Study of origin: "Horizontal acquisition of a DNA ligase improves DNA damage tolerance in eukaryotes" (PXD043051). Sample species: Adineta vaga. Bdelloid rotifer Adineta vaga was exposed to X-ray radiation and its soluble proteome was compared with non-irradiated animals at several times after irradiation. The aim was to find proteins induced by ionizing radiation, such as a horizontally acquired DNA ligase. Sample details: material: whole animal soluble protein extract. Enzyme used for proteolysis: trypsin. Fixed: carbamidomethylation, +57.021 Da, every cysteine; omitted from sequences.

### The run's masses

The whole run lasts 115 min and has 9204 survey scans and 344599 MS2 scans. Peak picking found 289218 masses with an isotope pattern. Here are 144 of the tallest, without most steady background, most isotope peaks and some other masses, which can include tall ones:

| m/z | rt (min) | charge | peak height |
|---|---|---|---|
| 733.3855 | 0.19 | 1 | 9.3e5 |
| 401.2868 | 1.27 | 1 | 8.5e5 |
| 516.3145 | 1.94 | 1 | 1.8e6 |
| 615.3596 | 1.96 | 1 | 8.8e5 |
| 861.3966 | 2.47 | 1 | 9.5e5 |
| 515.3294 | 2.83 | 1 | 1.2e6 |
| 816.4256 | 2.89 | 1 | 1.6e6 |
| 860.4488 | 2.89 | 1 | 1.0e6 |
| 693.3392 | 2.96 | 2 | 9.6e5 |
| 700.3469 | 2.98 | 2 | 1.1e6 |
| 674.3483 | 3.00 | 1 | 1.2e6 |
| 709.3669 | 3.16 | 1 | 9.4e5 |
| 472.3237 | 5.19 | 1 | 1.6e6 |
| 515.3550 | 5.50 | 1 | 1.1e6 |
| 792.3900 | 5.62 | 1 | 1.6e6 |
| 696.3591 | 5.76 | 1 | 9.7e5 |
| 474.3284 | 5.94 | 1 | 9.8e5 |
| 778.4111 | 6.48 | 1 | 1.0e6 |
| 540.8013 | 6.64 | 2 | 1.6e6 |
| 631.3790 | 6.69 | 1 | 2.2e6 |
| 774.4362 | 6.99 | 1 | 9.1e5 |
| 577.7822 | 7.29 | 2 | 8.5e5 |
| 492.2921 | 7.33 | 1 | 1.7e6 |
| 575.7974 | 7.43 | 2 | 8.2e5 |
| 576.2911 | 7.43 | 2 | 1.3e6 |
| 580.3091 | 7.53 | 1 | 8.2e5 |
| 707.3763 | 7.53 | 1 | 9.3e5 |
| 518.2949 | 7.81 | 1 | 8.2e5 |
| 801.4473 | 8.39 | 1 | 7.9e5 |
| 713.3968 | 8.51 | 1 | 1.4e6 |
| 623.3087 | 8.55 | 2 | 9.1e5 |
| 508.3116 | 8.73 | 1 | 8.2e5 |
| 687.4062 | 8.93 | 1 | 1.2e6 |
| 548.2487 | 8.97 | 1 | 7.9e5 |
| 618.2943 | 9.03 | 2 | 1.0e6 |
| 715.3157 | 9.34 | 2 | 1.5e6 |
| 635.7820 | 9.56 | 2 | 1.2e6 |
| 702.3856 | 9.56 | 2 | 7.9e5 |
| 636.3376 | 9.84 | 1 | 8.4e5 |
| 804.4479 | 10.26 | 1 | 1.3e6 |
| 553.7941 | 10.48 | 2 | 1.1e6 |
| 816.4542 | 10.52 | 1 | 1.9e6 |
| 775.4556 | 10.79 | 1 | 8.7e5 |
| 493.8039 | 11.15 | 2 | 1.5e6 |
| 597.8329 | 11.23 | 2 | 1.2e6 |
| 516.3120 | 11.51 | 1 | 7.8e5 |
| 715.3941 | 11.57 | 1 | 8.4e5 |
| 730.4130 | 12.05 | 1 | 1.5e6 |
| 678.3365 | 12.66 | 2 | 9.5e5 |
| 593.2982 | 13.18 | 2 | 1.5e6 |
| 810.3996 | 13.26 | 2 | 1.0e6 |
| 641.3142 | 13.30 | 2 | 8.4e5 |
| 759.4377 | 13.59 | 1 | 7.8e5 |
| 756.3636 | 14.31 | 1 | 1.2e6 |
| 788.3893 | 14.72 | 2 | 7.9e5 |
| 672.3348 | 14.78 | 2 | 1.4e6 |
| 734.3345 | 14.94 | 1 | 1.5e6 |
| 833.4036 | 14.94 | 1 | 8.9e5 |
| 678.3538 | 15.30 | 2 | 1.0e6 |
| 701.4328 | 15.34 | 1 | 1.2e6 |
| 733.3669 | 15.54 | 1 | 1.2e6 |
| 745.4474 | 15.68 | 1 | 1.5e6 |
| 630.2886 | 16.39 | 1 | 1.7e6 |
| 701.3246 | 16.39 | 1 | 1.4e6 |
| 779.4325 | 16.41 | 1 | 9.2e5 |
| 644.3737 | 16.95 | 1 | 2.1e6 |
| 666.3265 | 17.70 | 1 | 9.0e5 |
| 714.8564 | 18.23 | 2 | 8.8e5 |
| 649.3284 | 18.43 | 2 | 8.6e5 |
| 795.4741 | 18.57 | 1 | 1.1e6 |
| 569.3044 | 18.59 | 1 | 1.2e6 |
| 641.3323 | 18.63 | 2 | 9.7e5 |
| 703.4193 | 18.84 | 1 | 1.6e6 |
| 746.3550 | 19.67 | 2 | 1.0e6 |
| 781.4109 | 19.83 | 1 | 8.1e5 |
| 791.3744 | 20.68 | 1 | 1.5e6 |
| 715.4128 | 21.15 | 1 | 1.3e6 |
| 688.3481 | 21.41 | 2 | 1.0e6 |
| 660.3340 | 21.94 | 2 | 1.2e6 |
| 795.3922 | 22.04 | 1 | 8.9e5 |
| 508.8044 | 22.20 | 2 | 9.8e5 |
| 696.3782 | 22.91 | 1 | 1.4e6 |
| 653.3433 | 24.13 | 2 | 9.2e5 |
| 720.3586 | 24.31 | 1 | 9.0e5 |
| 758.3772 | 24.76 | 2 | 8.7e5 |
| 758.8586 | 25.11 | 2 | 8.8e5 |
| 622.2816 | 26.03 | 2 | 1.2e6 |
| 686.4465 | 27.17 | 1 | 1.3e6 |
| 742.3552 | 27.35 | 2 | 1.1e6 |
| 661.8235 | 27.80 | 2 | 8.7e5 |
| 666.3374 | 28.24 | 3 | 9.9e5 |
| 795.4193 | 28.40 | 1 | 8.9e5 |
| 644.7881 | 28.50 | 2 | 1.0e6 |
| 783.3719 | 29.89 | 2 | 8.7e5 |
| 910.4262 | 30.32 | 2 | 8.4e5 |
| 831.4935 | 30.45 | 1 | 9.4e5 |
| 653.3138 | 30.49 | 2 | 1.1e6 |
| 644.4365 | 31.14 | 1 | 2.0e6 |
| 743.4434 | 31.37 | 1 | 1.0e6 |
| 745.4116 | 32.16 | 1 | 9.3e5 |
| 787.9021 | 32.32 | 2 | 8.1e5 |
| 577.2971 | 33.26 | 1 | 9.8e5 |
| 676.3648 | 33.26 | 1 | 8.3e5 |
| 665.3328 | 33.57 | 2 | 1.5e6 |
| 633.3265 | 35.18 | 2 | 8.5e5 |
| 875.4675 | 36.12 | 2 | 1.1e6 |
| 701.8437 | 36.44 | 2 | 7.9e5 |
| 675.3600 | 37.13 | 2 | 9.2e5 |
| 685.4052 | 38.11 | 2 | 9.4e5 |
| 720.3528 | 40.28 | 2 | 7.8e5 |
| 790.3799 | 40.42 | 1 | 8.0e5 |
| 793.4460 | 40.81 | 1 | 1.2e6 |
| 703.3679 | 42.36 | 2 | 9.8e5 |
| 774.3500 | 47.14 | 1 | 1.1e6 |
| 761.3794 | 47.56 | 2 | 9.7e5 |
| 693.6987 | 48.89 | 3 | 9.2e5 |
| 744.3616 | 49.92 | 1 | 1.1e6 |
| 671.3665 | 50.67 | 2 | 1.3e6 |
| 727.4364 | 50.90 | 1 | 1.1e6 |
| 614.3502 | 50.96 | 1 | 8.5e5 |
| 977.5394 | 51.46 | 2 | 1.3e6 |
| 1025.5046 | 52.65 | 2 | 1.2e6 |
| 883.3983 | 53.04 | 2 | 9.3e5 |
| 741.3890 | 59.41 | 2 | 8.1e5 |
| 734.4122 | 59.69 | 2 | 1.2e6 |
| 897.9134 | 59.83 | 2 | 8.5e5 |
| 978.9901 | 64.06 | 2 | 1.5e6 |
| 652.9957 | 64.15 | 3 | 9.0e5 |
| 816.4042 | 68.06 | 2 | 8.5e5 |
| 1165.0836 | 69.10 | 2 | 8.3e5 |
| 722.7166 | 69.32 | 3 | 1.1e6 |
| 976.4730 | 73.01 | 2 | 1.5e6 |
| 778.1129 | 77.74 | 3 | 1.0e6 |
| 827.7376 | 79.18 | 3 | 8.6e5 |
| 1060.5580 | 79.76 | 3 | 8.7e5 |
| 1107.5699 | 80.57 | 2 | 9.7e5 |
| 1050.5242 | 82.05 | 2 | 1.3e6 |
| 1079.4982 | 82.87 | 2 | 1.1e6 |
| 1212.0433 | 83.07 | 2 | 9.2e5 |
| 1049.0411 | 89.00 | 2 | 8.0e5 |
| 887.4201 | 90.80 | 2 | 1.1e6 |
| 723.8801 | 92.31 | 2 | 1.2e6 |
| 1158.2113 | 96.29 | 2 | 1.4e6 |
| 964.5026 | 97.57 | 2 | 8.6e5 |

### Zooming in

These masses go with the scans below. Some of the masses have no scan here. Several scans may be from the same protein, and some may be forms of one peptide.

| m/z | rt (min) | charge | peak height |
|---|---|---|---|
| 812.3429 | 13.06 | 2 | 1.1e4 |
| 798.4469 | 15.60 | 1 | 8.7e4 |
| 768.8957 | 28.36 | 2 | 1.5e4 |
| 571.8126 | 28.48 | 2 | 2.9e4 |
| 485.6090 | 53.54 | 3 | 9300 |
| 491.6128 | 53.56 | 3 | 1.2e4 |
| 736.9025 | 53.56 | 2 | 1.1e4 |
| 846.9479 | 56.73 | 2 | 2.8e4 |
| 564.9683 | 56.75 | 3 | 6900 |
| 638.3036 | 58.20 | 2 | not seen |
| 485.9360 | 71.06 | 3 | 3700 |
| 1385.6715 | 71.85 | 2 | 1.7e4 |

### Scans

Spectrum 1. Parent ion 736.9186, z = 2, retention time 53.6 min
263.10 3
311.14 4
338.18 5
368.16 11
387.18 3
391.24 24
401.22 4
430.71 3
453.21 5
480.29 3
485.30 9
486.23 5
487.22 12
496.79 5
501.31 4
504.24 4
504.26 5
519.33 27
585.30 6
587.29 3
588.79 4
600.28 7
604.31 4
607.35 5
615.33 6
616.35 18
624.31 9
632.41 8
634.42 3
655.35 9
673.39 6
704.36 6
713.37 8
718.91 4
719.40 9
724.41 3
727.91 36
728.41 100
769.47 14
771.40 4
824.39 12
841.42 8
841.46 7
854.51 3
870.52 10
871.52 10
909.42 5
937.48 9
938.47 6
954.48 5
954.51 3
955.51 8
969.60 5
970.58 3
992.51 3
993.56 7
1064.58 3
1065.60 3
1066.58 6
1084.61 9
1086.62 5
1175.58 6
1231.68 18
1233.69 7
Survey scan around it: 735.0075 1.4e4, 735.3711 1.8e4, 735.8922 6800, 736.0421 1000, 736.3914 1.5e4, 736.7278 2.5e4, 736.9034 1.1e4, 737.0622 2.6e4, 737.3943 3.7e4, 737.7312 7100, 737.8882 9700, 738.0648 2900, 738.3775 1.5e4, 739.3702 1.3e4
Top hit: QIFDVTHIKPFK, 99%
From: DJ-1/PfpI domain-containing protein (EDS130_LOCUS10386, A0A814ADK8, Adineta ricciae)
Peak assignments: [(263.10, "FD internal"), (338.18, "VTH internal"), (391.24, "y3"), (485.30, "y8^2+"), (486.23, "b4-H2O"), (487.22, "b4-NH3"), (504.24, "b4"), (519.33, "y4"), (585.30, "b5-H2O"), (607.35, "y10-H2O^2+"), (616.35, "y10^2+"), (632.41, "y5"), (655.35, "b11-NH3^2+"), (704.36, "b6"), (727.91, "precursor-H2O^2+"), (728.41, "precursor-NH3^2+"), (769.47, "y6"), (824.39, "b7-NH3"), (841.42, "b7"), (870.52, "y7"), (871.52, "y7 M+1"), (937.48, "b8-NH3"), (954.51, "b8"), (969.60, "y8"), (1064.58, "b9-H2O"), (1065.60, "b9-H2O M+1"), (1084.61, "y9"), (1231.68, "y10")]

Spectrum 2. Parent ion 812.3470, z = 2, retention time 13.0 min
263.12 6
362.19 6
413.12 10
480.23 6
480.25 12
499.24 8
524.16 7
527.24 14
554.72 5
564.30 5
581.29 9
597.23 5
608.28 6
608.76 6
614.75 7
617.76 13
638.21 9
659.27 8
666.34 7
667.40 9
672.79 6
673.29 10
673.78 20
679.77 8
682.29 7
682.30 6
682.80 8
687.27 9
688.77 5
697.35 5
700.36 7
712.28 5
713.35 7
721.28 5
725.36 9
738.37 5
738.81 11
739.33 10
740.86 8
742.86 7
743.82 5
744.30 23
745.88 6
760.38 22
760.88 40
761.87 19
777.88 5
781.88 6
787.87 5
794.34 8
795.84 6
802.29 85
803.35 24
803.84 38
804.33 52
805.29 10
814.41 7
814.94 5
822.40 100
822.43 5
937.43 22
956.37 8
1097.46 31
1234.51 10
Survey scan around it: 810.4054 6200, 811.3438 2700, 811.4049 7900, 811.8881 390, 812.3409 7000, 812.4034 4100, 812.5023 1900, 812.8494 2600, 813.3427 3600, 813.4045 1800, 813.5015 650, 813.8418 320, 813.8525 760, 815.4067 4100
Top hit: FHQNCDPGSTTMTK, 99%
From: EF-hand domain-containing protein (EDS130_LOCUS2574, A0A813PMZ2, Adineta ricciae)
Peak assignments: [(480.25, "y4"), (499.24, "a4"), (527.24, "b4"), (581.29, "y5"), (659.27, "a5"), (679.77, "b12-H2O^2+"), (687.27, "b5"), (688.77, "b12^2+"), (725.36, "y7"), (738.81, "y13^2+"), (802.29, "b6"), (803.35, "precursor-H2O^2+"), (803.84, "precursor-NH3^2+"), (822.40, "y8"), (937.43, "y9"), (956.37, "b8"), (1097.46, "y10")]

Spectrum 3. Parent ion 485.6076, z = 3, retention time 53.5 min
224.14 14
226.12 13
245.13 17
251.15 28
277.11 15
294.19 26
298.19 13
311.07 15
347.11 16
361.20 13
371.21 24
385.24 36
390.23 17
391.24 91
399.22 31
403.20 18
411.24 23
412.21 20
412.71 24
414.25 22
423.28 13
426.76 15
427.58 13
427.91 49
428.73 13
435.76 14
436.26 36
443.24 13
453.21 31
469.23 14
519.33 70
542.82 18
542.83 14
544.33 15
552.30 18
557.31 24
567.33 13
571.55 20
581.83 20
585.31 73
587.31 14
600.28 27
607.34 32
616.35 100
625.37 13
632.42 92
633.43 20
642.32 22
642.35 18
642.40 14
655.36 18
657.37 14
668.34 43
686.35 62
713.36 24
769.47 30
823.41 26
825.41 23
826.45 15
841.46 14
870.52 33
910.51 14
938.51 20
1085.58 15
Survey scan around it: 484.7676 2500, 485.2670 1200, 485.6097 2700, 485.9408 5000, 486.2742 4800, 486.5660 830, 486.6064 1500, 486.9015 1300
Top hit: unassigned

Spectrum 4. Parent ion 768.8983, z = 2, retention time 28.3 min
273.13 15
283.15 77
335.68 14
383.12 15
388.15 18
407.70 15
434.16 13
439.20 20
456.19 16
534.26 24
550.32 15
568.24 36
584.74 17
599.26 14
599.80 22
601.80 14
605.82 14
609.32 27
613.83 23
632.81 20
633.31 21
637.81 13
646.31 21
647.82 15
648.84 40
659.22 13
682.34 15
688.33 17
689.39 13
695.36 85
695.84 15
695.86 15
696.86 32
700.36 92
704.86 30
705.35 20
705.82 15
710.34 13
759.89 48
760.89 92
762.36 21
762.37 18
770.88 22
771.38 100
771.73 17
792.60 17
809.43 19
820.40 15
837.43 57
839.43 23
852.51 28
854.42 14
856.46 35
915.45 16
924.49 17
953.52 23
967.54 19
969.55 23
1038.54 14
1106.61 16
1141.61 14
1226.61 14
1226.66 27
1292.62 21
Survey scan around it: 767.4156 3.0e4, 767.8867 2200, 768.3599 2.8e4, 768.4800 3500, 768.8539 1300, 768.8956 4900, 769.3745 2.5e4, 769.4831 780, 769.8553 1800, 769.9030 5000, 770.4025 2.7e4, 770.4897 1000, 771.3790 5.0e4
Top hit: FYQELRPNENVK, 99%
From: EF-hand domain-containing protein (EDS130_LOCUS2574, A0A813PMZ2, Adineta ricciae)
Peak assignments: [(283.15, "a2"), (439.20, "b3"), (534.26, "YQEL internal"), (568.24, "b4"), (613.83, "y10^2+"), (646.31, "b10^2+"), (695.36, "y11^2+"), (695.84, "b11^2+"), (700.36, "y6"), (759.89, "precursor-H2O^2+"), (809.43, "a6"), (820.40, "b6-NH3"), (837.43, "b6"), (839.43, "y7-NH3"), (856.46, "y7"), (969.55, "y8"), (1226.66, "y10")]

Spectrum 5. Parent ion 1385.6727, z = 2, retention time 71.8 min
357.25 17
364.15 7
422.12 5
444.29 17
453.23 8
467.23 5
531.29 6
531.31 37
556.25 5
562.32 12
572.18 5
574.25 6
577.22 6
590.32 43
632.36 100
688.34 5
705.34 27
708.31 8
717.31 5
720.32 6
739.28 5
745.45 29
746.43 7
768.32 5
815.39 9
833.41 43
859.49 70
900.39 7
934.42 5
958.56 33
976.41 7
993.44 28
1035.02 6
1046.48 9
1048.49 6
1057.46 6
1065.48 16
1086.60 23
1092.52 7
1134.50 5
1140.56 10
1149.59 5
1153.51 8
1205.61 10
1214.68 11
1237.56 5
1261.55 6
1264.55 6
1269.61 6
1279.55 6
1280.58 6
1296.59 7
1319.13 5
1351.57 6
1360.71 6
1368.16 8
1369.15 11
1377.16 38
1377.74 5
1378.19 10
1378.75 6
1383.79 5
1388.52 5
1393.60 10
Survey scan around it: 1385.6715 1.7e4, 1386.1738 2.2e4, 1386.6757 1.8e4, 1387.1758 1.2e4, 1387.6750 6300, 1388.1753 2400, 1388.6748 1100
Top hit: FSELIEQCAAQN[Deamidated]YQQVNLTSSLPK as its M+1 isotope, 50%; or FSELIEQCAAQ[Deamidated]NYQQVNLTSSLPK as its M+1 isotope, 15%; or FSELIEQ[Deamidated]CAAQNYQQVNLTSSLPK as its M+1 isotope, 15%; or FSELIEQCAAQNYQQVNLTSSLPK as its M+2 isotope, 5%
A deamidated peptide is hard to tell from a heavier isotope of the unmodified one.
From: DJ-1/PfpI domain-containing protein (EDS130_LOCUS10386, A0A814ADK8, Adineta ricciae)
Peak assignments, taking the likeliest candidate: [(357.25, "y3"), (364.15, "b3"), (444.29, "y4"), (531.31, "y5"), (562.32, "a5"), (590.32, "b5"), (632.36, "y6"), (745.45, "y7"), (859.49, "y8"), (958.56, "y9"), (1086.60, "y10"), (1214.68, "y11"), (1360.71, "y12-NH3"), (1377.74, "y12"), (1378.75, "y12 M+1")]

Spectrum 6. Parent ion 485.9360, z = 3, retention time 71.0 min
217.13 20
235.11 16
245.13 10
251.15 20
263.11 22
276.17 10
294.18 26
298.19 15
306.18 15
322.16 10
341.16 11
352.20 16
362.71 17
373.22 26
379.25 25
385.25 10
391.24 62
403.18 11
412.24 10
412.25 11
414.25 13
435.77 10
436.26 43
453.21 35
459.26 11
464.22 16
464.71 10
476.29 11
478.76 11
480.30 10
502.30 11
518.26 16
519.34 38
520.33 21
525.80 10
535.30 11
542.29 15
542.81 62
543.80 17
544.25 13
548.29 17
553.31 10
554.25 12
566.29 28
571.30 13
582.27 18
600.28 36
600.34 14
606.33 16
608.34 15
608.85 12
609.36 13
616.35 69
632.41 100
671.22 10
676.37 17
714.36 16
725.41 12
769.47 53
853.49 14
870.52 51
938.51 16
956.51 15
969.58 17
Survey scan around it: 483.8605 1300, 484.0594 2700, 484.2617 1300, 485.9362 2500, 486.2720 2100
Against scan 1, the neutral mass is about 17.04 Da lighter. Shared peaks include that scan's y3, y4, y5, y6, y7, y8 and y10^2+.
Top hit: [Gln->pyro-Glu]-QIFDVTHIKPFK, 99%
From: DJ-1/PfpI domain-containing protein (EDS130_LOCUS10386, A0A814ADK8, Adineta ricciae)
Peak assignments: [(276.17, "y2-H2O"), (294.18, "y2"), (352.20, "THI internal"), (373.22, "y3-H2O"), (385.25, "y6^2+"), (391.24, "y3"), (435.77, "y7^2+"), (453.21, "DVTH internal"), (476.29, "y8-H2O^2+"), (502.30, "y4-NH3"), (519.34, "y4"), (542.81, "y9^2+"), (616.35, "y10^2+"), (632.41, "y5"), (769.47, "y6"), (853.49, "y7-NH3"), (870.52, "y7"), (969.58, "y8")]

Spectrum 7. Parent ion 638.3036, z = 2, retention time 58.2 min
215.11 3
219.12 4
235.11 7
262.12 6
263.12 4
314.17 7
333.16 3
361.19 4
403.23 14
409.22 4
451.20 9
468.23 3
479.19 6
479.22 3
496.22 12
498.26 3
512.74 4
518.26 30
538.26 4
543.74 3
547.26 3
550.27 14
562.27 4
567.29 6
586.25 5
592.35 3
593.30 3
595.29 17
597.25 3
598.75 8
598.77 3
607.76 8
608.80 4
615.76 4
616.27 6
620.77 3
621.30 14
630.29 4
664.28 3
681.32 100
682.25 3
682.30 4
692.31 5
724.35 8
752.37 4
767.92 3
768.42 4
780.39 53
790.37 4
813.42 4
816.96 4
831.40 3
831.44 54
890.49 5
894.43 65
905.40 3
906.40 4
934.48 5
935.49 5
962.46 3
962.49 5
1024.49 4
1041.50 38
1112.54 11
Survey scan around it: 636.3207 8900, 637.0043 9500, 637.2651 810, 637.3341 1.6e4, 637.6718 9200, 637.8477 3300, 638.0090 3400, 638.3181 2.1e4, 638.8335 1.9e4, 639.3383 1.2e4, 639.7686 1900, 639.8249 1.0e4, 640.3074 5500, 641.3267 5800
Top hit: YAFNVYDIDR, 99%
From: EF-hand domain-containing protein (EDS130_LOCUS2574, A0A813PMZ2, Adineta ricciae)
Peak assignments: [(235.11, "b2"), (262.12, "FN internal"), (333.16, "AFN internal"), (361.19, "FNV internal"), (403.23, "y3"), (468.23, "a4"), (479.19, "b4-NH3"), (496.22, "b4"), (512.74, "y8-NH3^2+"), (518.26, "y4"), (567.29, "a5"), (595.29, "b5"), (681.32, "y5"), (780.39, "y6"), (894.43, "y7"), (1041.50, "y8"), (1112.54, "y9")]

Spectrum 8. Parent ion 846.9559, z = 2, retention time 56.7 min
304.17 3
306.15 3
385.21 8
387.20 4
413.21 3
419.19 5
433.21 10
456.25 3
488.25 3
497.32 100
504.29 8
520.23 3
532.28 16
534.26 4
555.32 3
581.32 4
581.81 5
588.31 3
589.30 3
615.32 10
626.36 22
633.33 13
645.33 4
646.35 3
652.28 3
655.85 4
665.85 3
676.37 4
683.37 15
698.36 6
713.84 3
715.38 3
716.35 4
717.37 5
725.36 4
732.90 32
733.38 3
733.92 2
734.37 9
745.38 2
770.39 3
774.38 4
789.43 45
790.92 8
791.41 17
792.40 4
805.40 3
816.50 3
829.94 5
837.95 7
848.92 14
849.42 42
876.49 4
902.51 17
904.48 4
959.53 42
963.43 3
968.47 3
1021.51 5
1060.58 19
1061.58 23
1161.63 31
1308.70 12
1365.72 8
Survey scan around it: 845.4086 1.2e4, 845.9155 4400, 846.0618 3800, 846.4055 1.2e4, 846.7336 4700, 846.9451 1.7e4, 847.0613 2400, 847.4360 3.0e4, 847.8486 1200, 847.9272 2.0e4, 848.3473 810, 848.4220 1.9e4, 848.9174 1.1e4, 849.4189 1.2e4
Top hit: LDVGFTTGLYEPPKR, 99%
From: DJ-1/PfpI domain-containing protein (EDS130_LOCUS10386, A0A814ADK8, Adineta ricciae)
Peak assignments: [(304.17, "VGF internal"), (306.15, "GFT internal"), (385.21, "b4"), (419.19, "DVGF internal"), (497.32, "y4"), (504.29, "a5"), (532.28, "b5"), (581.32, "y10^2+"), (581.81, "y10^2+ M+1"), (615.32, "b6-H2O"), (626.36, "y5"), (633.33, "b6"), (646.35, "y11-NH3^2+"), (683.37, "y12^2+"), (732.90, "y13^2+"), (734.37, "b7"), (789.43, "y6"), (837.95, "precursor-H2O^2+"), (876.49, "a9"), (902.51, "y7"), (904.48, "b9"), (959.53, "y8"), (1060.58, "y9"), (1061.58, "y9 M+1"), (1161.63, "y10"), (1308.70, "y11"), (1365.72, "y12")]

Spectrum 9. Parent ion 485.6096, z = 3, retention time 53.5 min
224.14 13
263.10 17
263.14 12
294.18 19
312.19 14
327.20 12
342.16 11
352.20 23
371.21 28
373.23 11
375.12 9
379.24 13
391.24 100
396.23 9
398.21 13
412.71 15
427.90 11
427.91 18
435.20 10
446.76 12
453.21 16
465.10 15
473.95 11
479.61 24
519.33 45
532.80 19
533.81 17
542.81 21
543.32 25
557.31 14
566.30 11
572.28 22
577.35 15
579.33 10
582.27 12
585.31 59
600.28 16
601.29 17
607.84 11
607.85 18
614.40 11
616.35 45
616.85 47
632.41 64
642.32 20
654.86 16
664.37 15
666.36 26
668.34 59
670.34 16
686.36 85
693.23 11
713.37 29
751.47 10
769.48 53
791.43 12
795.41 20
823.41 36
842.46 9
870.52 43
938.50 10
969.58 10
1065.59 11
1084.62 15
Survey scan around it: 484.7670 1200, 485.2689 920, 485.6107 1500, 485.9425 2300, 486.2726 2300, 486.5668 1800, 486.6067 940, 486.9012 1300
Top hit: unassigned

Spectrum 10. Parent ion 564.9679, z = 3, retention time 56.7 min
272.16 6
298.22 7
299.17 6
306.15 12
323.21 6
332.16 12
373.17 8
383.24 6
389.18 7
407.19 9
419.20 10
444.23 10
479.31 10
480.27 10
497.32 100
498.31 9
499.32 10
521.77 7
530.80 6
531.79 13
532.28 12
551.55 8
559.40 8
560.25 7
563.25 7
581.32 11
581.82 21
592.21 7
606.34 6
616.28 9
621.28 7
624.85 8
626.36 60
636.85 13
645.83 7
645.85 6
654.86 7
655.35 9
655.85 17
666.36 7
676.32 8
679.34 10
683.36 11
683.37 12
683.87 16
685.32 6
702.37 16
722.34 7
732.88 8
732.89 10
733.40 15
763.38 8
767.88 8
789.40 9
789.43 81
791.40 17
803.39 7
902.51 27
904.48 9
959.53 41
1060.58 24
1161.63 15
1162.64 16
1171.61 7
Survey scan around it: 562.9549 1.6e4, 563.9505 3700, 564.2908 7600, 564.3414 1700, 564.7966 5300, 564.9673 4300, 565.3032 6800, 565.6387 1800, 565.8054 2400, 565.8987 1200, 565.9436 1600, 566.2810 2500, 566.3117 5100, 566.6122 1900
The same neutral mass as scan 8, at another charge and at about the same time. Recurring here: scan 8's y6, y7, y8, y9, y10, y10^2+, y12^2+ and y13^2+.
Top hit: LDVGFTTGLYEPPKR, 99%
From: DJ-1/PfpI domain-containing protein (EDS130_LOCUS10386, A0A814ADK8, Adineta ricciae)
Peak assignments: [(272.16, "TGL internal"), (306.15, "GFT internal"), (323.21, "PPK internal"), (383.24, "y3-NH3"), (407.19, "GFTT internal"), (419.20, "DVGF internal"), (479.31, "y4-H2O"), (480.27, "y8^2+"), (497.32, "y4"), (530.80, "y9^2+"), (532.28, "b5"), (581.32, "y10^2+"), (626.36, "y5"), (645.85, "y11-H2O^2+"), (654.86, "y11^2+"), (683.36, "y12^2+"), (683.87, "y12^2+ M+1"), (732.89, "y13^2+"), (733.40, "y13^2+ M+1"), (789.43, "y6"), (791.40, "b8"), (902.51, "y7"), (904.48, "b9"), (959.53, "y8"), (1060.58, "y9"), (1161.63, "y10"), (1162.64, "y10 M+1")]

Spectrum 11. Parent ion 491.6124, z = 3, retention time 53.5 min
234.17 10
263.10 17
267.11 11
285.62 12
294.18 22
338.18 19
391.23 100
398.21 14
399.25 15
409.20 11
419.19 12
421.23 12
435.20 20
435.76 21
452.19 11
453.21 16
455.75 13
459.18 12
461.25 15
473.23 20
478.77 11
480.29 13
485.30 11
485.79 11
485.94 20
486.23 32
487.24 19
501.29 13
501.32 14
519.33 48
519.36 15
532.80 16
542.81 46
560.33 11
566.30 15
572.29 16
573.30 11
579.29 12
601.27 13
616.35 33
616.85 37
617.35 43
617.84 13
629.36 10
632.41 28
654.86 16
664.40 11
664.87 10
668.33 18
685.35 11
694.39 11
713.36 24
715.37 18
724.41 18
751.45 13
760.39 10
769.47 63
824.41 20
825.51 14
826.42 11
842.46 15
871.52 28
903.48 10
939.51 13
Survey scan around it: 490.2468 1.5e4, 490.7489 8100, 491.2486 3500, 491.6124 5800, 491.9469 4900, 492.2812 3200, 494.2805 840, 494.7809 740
The same neutral mass as scan 1, at another charge and at about the same time. Shared peaks include that scan's y3, y4, y5, y6, y8^2+ and y10^2+.
Top hit: QIFDVTHIKPFK, 99%
From: DJ-1/PfpI domain-containing protein (EDS130_LOCUS10386, A0A814ADK8, Adineta ricciae)
Peak assignments: [(294.18, "y2"), (338.18, "VTH internal"), (391.23, "y3"), (435.76, "y7^2+"), (485.30, "y8^2+"), (485.94, "precursor-NH3^3+"), (486.23, "b4-H2O"), (501.32, "y4-H2O"), (519.33, "y4"), (532.80, "b9-H2O^2+"), (542.81, "y9^2+"), (616.35, "y10^2+"), (616.85, "y10^2+ M+1"), (617.35, "y10^2+ M+2"), (632.41, "y5"), (654.86, "b11-H2O^2+"), (769.47, "y6"), (824.41, "b7-NH3")]

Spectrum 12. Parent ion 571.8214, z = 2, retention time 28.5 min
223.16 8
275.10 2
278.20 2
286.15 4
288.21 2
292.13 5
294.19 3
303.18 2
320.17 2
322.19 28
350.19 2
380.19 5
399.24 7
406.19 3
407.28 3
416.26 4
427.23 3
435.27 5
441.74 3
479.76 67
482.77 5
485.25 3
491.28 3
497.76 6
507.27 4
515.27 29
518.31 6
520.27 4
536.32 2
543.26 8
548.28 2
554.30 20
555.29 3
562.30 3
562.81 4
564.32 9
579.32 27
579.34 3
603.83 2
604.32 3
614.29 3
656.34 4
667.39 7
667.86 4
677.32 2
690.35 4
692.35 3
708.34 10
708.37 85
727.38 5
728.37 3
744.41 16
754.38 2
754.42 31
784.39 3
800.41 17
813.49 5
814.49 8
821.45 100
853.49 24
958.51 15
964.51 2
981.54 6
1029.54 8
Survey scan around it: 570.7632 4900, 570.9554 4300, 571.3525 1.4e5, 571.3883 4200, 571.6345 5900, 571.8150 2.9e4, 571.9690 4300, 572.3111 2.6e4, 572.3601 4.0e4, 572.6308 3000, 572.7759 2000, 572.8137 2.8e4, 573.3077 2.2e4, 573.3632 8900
Top hit: LAHLEYIQR, 99%
From: DJ-1/PfpI domain-containing protein (EDS130_LOCUS10386, A0A814ADK8, Adineta ricciae)
Peak assignments: [(286.15, "y2-NH3"), (294.19, "a3"), (303.18, "y2"), (322.19, "b3"), (380.19, "HLE internal"), (399.24, "y3-NH3"), (416.26, "y3"), (435.27, "b4"), (479.76, "y7^2+"), (515.27, "y8^2+"), (536.32, "a5"), (543.26, "HLEY internal"), (562.30, "y4-NH3"), (562.81, "precursor-H2O^2+"), (564.32, "b5"), (579.32, "y4"), (690.35, "y5-H2O"), (708.37, "y5"), (727.38, "b6"), (821.45, "y6"), (958.51, "y7"), (1029.54, "y8")]
Likely also present: YQVSIHEIR/2 at m/z 572.81, with y2 288.21, b2 292.13, y4 554.30, y5 667.39, b6 728.37, y6 754.42, y7 853.49

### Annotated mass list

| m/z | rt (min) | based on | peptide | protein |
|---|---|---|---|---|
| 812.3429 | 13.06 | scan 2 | FHQNCDPGSTTMTK | EF-hand domain-containing protein (A0A813PMZ2) |
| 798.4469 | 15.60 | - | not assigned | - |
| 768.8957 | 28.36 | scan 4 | FYQELRPNENVK | EF-hand domain-containing protein (A0A813PMZ2) |
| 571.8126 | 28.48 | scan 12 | LAHLEYIQR | DJ-1/PfpI domain-containing protein (A0A814ADK8) |
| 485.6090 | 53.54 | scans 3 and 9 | not assigned | - |
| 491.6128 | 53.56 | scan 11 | QIFDVTHIKPFK | DJ-1/PfpI domain-containing protein (A0A814ADK8) |
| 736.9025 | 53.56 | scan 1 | QIFDVTHIKPFK | DJ-1/PfpI domain-containing protein (A0A814ADK8) |
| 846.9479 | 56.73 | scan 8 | LDVGFTTGLYEPPKR | DJ-1/PfpI domain-containing protein (A0A814ADK8) |
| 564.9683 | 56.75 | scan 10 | LDVGFTTGLYEPPKR | DJ-1/PfpI domain-containing protein (A0A814ADK8) |
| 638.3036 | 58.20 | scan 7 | YAFNVYDIDR | EF-hand domain-containing protein (A0A813PMZ2) |
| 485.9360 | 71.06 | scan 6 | [Gln->pyro-Glu]-QIFDVTHIKPFK | DJ-1/PfpI domain-containing protein (A0A814ADK8) |
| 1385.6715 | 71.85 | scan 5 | FSELIEQCAAQN[Deamidated]YQQVNLTSSLPK as its M+1 isotope (uncertain) | DJ-1/PfpI domain-containing protein (A0A814ADK8) |

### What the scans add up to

- Scans 1, 5, 6, 8, 10, 11 and 12: 4 peptides of DJ-1/PfpI domain-containing protein (EDS130_LOCUS10386, A0A814ADK8, Adineta ricciae). These scans cover residues 481-495, 713-736, 758-766 and 819-830 of its 860 residues.
- Scans 2, 4 and 7: 3 peptides of EF-hand domain-containing protein (EDS130_LOCUS2574, A0A813PMZ2, Adineta ricciae). These scans cover residues 34-47, 53-64 and 105-114 of its 190 residues.